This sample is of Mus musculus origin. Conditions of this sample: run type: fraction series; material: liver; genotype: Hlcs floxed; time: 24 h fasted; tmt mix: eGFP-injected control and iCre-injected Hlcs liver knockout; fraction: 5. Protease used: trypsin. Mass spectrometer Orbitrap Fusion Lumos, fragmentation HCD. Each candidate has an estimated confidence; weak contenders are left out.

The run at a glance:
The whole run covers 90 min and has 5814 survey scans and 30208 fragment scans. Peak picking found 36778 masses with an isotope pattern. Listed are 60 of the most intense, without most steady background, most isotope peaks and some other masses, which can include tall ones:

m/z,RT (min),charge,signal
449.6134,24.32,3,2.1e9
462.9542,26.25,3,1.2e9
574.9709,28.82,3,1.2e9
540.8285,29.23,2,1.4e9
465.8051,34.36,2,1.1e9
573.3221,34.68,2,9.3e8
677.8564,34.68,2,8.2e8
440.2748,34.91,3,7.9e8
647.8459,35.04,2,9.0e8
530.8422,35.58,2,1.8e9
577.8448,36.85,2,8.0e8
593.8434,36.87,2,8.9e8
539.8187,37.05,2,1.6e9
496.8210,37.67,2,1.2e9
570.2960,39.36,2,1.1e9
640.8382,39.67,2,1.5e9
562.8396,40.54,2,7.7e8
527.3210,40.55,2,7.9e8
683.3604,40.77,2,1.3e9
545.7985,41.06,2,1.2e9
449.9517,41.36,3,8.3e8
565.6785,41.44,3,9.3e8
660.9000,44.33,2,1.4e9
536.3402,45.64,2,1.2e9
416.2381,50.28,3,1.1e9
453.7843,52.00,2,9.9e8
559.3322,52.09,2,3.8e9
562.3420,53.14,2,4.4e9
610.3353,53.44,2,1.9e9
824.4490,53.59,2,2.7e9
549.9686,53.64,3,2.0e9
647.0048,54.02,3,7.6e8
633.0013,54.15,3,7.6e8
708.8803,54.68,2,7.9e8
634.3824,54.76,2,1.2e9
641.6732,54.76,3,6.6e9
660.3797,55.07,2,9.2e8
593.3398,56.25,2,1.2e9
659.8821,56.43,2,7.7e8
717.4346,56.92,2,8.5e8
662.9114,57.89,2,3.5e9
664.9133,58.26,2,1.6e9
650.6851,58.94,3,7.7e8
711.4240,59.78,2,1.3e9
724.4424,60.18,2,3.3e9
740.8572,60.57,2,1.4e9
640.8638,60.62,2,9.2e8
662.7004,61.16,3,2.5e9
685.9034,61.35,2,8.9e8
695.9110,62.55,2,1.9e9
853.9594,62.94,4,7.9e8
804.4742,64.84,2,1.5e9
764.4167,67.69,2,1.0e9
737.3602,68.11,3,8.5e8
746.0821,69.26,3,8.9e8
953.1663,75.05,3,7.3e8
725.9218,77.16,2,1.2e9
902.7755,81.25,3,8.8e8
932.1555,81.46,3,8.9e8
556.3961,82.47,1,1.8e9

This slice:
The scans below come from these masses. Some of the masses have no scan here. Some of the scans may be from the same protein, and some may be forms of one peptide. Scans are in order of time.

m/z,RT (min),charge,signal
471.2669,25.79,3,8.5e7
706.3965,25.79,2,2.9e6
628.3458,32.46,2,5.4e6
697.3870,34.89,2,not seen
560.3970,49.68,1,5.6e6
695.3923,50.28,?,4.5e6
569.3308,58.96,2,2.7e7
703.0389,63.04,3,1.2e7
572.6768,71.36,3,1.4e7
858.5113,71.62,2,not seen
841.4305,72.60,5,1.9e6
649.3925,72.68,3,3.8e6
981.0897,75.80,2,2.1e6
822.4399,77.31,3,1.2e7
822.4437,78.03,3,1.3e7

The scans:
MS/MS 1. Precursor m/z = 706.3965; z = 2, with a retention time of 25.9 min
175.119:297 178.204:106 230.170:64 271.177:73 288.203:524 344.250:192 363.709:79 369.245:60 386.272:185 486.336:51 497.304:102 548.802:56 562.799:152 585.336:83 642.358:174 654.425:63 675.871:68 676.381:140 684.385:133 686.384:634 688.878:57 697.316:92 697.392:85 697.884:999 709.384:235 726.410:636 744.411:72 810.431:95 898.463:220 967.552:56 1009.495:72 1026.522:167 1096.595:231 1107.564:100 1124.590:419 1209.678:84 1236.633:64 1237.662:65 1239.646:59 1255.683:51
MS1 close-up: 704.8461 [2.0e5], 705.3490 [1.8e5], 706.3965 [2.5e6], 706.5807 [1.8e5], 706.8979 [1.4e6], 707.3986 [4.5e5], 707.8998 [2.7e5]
Shortlist: {"[TMT6plex]-RQPDTPAELR": "99%"}
Protein: Maleylacetoacetate isomerase (Gstz1, Q9WVL0)
Assignments:
y1: 175.12
intact tag: 230.17
y2-17: 271.18
y2: 288.20
b1: 386.27
a2: 486.34
b2-17: 497.30
b8^2: 562.80
y5: 585.34
y6: 686.38
parent-18^2: 697.39
parent-17^2: 697.88
b4-17: 709.38
b4: 726.41
b5-17: 810.43
y8: 898.46
y9-17: 1009.50
y9: 1026.52
a8: 1096.60
b8-17: 1107.56
b8: 1124.59

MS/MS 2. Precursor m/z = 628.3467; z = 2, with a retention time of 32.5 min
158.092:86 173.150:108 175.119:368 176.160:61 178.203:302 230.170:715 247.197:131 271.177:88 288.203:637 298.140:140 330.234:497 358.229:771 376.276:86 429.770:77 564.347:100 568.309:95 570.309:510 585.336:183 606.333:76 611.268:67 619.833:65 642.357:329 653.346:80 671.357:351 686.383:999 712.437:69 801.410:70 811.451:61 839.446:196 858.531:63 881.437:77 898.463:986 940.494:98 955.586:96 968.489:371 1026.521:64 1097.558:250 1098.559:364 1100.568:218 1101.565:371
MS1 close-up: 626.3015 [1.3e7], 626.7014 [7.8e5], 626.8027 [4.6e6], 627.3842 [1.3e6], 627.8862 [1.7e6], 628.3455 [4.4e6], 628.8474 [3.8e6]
Relative to scan 1, this peptide measures about 156.10 Da lighter. Shared peaks include scan 1's y1, y2, y5, y6 and y8. Moved by the same mass: that scan's b4 to 570.31 (b3 here), b8 to 968.49 (b7 here).
Shortlist: {"[TMT6plex]-QPDTPAELR": "99%"}
Protein: Maleylacetoacetate isomerase (Gstz1, Q9WVL0)
Assignments:
y1-17: 158.09
y1: 175.12
intact tag: 230.17
y2-17: 271.18
y2: 288.20
int(PAE): 298.14
a1: 330.23
b1: 358.23
y5-17: 568.31
b3: 570.31
y5: 585.34
int(PDTPAE): 611.27
parent-17^2: 619.83
b4-18: 653.35
b4: 671.36
y6: 686.38
y7: 801.41
a6: 811.45
b6: 839.45
y8-17: 881.44
y8: 898.46
a7: 940.49
b7: 968.49

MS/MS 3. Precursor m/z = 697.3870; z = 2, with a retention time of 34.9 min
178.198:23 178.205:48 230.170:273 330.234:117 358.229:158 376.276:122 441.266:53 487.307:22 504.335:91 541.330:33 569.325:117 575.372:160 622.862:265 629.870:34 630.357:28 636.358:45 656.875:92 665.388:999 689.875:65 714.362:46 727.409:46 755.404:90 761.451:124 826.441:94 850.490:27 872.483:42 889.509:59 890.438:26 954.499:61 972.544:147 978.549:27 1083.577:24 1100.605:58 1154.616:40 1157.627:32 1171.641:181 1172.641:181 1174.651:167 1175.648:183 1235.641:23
Shortlist: {"[TMT6plex]-QM[Oxidation]QWAQK[TMT6plex]": "99%"}
Protein: Maleylacetoacetate isomerase (Gstz1, Q9WVL0)
Assignments:
intact tag: 230.17
a1: 330.23
b1: 358.23
y1: 376.28
b2-64: 441.27
y2-17: 487.31
y2: 504.34
b3-64: 569.33
y3: 575.37
parent-64^2: 665.39
b4-64: 755.40
y4: 761.45
b5-64: 826.44
y5-17: 872.48
y5: 889.51
b5: 890.44
b6-64: 954.50
y6-64: 972.54

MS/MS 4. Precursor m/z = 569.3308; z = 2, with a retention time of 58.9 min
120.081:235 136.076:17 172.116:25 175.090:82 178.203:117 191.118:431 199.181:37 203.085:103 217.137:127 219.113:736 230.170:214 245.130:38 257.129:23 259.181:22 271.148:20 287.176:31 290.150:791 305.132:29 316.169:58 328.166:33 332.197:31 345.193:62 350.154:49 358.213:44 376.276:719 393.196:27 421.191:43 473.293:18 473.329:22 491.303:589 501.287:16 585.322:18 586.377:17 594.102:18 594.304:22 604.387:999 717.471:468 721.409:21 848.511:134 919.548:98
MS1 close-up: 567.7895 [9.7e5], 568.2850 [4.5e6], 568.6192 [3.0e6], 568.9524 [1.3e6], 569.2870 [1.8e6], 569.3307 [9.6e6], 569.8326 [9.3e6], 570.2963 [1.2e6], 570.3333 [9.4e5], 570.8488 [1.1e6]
Shortlist: {"AFAMIIDK[TMT6plex]": "99%"}
Protein: Poly(rC)-binding protein 1 (Pcbp1, P60335) (or a close relative)
Assignments:
immonium F: 120.08
int(AM-28): 175.09
a2: 191.12
int(AM): 203.09
int(MI-28): 217.14
b2: 219.11
intact tag: 230.17
int(MI): 245.13
b3: 290.15
int(AMI): 316.17
int(FAM): 350.15
int(MII): 358.21
y1: 376.28
a4: 393.20
b4: 421.19
y2-18: 473.29
y2: 491.30
y3-18: 586.38
y3: 604.39
y4: 717.47
y5: 848.51
y6: 919.55

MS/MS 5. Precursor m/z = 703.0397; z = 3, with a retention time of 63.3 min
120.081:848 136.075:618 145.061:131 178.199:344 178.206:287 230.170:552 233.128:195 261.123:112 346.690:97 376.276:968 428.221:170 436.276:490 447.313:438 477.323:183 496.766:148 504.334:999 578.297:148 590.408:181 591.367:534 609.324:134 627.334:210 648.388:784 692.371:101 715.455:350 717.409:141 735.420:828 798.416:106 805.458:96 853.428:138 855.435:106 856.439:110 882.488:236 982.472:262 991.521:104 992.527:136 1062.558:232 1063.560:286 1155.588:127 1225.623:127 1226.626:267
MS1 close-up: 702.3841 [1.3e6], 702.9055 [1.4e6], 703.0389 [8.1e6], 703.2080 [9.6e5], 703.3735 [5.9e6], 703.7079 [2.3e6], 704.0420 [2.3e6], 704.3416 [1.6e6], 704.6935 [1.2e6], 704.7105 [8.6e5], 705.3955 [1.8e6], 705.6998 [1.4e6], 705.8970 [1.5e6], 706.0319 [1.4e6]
Shortlist: {"YPSLSLHGIEGAFSGSGAK[TMT6plex]": "99%"}
Protein: Cytosolic non-specific dipeptidase (Cndp2, Q9D1A2)
Assignments:
immonium F: 120.08
immonium Y: 136.08
int(SG): 145.06
intact tag: 230.17
a2: 233.13
b2: 261.12
y1: 376.28
b8^2: 428.22
y2: 447.31
y3: 504.33
y4: 591.37
y5: 648.39
y6-18: 717.41
y6: 735.42
b7: 798.42
b8: 855.44
b8 13C: 856.44
y7: 882.49
b12: 1225.62

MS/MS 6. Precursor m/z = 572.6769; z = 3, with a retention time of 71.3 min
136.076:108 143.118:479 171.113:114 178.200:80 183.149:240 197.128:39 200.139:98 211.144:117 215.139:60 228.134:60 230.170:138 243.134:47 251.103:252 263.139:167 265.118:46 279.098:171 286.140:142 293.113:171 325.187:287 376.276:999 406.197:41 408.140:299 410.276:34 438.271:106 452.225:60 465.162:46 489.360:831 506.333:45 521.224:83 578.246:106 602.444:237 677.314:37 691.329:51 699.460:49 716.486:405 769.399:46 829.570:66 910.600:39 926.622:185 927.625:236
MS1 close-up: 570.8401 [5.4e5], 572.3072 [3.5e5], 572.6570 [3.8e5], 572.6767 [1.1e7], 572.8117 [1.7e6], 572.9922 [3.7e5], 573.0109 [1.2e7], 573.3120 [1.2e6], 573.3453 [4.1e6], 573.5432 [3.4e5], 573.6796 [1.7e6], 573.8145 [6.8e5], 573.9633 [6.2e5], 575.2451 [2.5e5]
Shortlist: {"GIDYEIVPINLIK[TMT6plex]": "99%"}
Protein: Maleylacetoacetate isomerase (Gstz1, Q9WVL0)
Assignments:
immonium Y: 136.08
a2: 143.12
b2: 171.11
int(PI-28): 183.15
int(VP): 197.13
int(IN-28): 200.14
int(PI): 211.14
int(EI-28): 215.14
int(IN): 228.13
intact tag: 230.17
int(EI): 243.13
int(DY-28): 251.10
int(YE-28): 265.12
int(DY): 279.10
b3: 286.14
int(YE): 293.11
int(PIN): 325.19
y1: 376.28
int(YEI): 406.20
int(DYE): 408.14
int(PINL): 438.27
y2: 489.36
int(IDYE): 521.22
b5: 578.25
y3: 602.44
b6: 691.33
y4-17: 699.46
y4: 716.49
y5: 829.57
y6: 926.62

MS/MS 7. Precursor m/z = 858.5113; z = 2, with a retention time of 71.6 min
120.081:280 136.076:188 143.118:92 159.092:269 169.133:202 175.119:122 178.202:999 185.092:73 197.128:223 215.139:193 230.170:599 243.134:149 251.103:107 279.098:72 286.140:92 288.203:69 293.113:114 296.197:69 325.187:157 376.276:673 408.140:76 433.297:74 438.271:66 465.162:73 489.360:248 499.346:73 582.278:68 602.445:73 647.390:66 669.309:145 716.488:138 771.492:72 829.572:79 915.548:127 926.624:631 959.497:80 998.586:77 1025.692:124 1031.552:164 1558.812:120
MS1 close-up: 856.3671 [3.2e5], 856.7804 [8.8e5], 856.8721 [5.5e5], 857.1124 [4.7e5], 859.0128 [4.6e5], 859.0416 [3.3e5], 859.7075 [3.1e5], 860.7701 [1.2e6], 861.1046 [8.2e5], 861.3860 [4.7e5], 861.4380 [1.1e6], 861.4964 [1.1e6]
The same neutral mass as scan 6, at another charge and at about the same time. Shared peaks include scan 6's b3, y1, y2, y3, y4, y5 and y6.
Shortlist: {"GIDYEIVPINLIK[TMT6plex]": "99%"}
Protein: Maleylacetoacetate isomerase (Gstz1, Q9WVL0)
Assignments:
immonium Y: 136.08
a2: 143.12
intact tag: 230.17
b3: 286.14
int(PIN): 325.19
y1: 376.28
int(DYE): 408.14
int(PINL): 438.27
y2: 489.36
y3: 602.45
y4: 716.49
y5: 829.57
y6: 926.62
y7: 1025.69

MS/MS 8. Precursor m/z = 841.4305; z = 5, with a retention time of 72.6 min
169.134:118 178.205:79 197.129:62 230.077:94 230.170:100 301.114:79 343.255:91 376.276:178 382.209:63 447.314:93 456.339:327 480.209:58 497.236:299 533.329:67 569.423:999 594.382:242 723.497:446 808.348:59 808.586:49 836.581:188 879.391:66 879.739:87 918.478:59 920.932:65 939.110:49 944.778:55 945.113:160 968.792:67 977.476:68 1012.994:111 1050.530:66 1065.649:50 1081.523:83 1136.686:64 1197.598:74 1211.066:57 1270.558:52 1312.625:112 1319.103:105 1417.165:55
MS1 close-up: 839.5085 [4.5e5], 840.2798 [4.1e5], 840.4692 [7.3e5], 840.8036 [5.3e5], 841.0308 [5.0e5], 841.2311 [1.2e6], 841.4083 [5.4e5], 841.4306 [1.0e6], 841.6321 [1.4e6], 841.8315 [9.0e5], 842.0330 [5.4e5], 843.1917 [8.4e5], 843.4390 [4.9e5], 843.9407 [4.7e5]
Shortlist: {"[TMT6plex]-ILIPGINDAVAPVTDEEHALYDHIDFDM[Oxidation]EEFAK[TMT6plex] as its M+1 isotope": "85%"}
Protein: Cytosolic non-specific dipeptidase (Cndp2, Q9D1A2)
Assignments:
int(PV-28): 169.13
int(PV): 197.13
int(ND): 230.08
intact tag: 230.17
int(NDA): 301.11
b1: 343.26
y1: 376.28
int(PGIN): 382.21
y2: 447.31
b2: 456.34
int(PGIND): 497.24
b3: 569.42
y3: 594.38
b5: 723.50
a6: 808.59
b6: 836.58
y7-64: 1050.53
b8: 1065.65
b9: 1136.69
y8-64: 1197.60
y9-64: 1312.63

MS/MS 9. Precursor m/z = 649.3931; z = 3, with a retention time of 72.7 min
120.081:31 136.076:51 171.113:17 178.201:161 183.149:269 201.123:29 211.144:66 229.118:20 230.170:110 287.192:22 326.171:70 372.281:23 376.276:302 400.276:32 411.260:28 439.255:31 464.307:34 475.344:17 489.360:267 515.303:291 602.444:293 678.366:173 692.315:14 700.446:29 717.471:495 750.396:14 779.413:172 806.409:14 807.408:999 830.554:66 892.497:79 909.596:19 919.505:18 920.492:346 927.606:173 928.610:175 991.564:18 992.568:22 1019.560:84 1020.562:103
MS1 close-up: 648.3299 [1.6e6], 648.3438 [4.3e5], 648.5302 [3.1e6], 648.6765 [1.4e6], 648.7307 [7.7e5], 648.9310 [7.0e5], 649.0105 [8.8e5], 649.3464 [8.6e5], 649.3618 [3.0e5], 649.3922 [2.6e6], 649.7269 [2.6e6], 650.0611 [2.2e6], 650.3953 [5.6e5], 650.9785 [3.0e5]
Compared with scan 6, this peptide measures about 230.15 Da heavier. Shared peaks include scan 6's y1, y2 and y3.
Shortlist: {"[TMT6plex]-GIDYEIVPIN[Deamidated]LIK[TMT6plex]": "99%"}
Protein: Maleylacetoacetate isomerase (Gstz1, Q9WVL0)
Assignments:
immonium Y: 136.08
int(PI-28): 183.15
int(ID-28): 201.12
int(PI): 211.14
int(ID): 229.12
intact tag: 230.17
b1: 287.19
int(PIN[Deamidated]): 326.17
a2: 372.28
y1: 376.28
b2: 400.28
int(EIVP): 439.26
y6^2: 464.31
y2: 489.36
b3: 515.30
y3: 602.44
b4: 678.37
y4-17: 700.45
y4: 717.47
a5: 779.41
b5: 807.41
y5: 830.55
a6: 892.50
b6: 920.49
y6: 927.61
y6 13C: 928.61
a7: 991.56
a7 13C: 992.57
b7: 1019.56
b7 13C: 1020.56

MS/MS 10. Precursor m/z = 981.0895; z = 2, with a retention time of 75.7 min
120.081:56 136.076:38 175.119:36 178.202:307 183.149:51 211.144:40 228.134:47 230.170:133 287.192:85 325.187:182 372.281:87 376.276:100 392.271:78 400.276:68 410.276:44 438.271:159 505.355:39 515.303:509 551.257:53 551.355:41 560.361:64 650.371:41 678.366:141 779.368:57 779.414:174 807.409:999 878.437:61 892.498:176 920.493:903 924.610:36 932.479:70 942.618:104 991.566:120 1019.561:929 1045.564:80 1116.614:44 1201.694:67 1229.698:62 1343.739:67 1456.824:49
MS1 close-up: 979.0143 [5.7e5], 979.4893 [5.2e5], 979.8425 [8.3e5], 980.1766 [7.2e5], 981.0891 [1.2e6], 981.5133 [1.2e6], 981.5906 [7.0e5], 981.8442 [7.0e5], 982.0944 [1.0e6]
Shortlist: not identified

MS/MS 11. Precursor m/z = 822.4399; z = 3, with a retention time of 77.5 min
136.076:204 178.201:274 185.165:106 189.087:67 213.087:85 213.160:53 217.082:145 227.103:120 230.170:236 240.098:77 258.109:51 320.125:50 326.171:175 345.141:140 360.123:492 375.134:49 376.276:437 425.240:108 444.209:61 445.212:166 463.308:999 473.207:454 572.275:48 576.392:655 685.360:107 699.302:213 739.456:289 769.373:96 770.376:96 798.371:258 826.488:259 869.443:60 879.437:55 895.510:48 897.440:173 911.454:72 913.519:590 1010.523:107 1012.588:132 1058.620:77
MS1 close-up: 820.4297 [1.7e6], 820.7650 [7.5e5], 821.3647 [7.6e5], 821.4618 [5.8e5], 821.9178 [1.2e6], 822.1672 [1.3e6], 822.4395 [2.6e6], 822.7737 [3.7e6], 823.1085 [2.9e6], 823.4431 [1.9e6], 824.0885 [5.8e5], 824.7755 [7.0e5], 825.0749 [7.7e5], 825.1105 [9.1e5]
Shortlist: {"LVPDM[Oxidation]IPEVVSEQVSSYLSK[TMT6plex]": "99%"}
Protein: Cytosolic non-specific dipeptidase (Cndp2, Q9D1A2)
Assignments:
immonium Y: 136.08
a2: 185.17
int(SE-28): 189.09
int(PD): 213.09
b2: 213.16
int(SE): 217.08
int(PE): 227.10
intact tag: 230.17
int(EQ-18): 240.10
int(EQ): 258.11
int(PEV): 326.17
int(SEQ): 345.14
int(PDM[Oxidation]): 360.12
y1: 376.28
b4: 425.24
int(VSEQ): 444.21
y2: 463.31
int(PDM[Oxidation]I): 473.21
b5: 572.28
y3: 576.39
b6: 685.36
int(PDM[Oxidation]IPE): 699.30
y4: 739.46
y5: 826.49
y6-18: 895.51
b8: 911.45
y6: 913.52
b9: 1010.52
y7: 1012.59

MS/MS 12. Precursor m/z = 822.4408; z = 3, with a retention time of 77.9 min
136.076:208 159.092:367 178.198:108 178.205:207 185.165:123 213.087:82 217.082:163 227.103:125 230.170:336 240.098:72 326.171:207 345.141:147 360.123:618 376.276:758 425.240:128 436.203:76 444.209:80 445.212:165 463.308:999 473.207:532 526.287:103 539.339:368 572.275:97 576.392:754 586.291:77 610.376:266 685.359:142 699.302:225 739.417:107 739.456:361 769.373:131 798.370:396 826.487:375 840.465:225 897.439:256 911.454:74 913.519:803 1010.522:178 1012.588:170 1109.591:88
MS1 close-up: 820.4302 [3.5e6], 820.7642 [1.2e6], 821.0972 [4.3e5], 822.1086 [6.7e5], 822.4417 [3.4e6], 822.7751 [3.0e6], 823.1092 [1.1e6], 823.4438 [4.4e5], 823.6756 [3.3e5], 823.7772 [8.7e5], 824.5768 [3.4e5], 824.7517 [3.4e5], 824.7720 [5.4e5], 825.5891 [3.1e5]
Same precursor as scan 11 and at about the same time. Shared peaks include scan 11's b9, y1, y2, y3, y4, y5, y6 and y7.
Shortlist: {"LVPDM[Oxidation]IPEVVSEQVSSYLSK[TMT6plex]": "99%"}
Protein: Cytosolic non-specific dipeptidase (Cndp2, Q9D1A2)
Assignments:
immonium Y: 136.08
a2: 185.17
int(PD): 213.09
int(SE): 217.08
int(PE): 227.10
intact tag: 230.17
int(PEV): 326.17
int(SEQ): 345.14
int(PDM[Oxidation]): 360.12
y1: 376.28
b4: 425.24
int(VSEQ): 444.21
y2: 463.31
int(PDM[Oxidation]I): 473.21
b5: 572.28
y3: 576.39
b6: 685.36
int(PDM[Oxidation]IPE): 699.30
y4: 739.46
y5: 826.49
b8: 911.45
y6: 913.52
b9: 1010.52
y7: 1012.59
b10: 1109.59

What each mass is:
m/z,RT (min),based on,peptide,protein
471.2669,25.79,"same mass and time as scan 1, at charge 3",[TMT6plex]-RQPDTPAELR,Gstz1
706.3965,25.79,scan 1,[TMT6plex]-RQPDTPAELR,Gstz1
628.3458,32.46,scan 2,[TMT6plex]-QPDTPAELR,Gstz1
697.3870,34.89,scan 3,[TMT6plex]-QM[Oxidation]QWAQK[TMT6plex],Gstz1
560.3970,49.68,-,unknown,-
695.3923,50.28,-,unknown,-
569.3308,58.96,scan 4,AFAMIIDK[TMT6plex],Pcbp1 (or a close relative)
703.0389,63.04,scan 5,YPSLSLHGIEGAFSGSGAK[TMT6plex],Cndp2
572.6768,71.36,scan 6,GIDYEIVPINLIK[TMT6plex],Gstz1
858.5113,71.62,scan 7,GIDYEIVPINLIK[TMT6plex],Gstz1
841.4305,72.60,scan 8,[TMT6plex]-ILIPGINDAVAPVTDEEHALYDHIDFDM[Oxidation]EEFAK[TMT6plex] as its M+1 isotope,Cndp2
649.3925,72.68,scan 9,[TMT6plex]-GIDYEIVPIN[Deamidated]LIK[TMT6plex],Gstz1
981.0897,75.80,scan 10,unknown,-
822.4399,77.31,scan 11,LVPDM[Oxidation]IPEVVSEQVSSYLSK[TMT6plex],Cndp2
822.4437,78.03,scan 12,LVPDM[Oxidation]IPEVVSEQVSSYLSK[TMT6plex],Cndp2

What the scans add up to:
- Scans 1, 2, 3, 6, 7 and 9: 4 peptides of Maleylacetoacetate isomerase (Gstz1, Q9WVL0). These scans cover residues 28-40, 127-133 and 206-215 of its 216 residues.
- Scans 5, 8, 11 and 12: 3 peptides of Cytosolic non-specific dipeptidase (Cndp2, Q9D1A2). These scans cover residues 257-289, 311-329 and 344-363 of its 475 residues.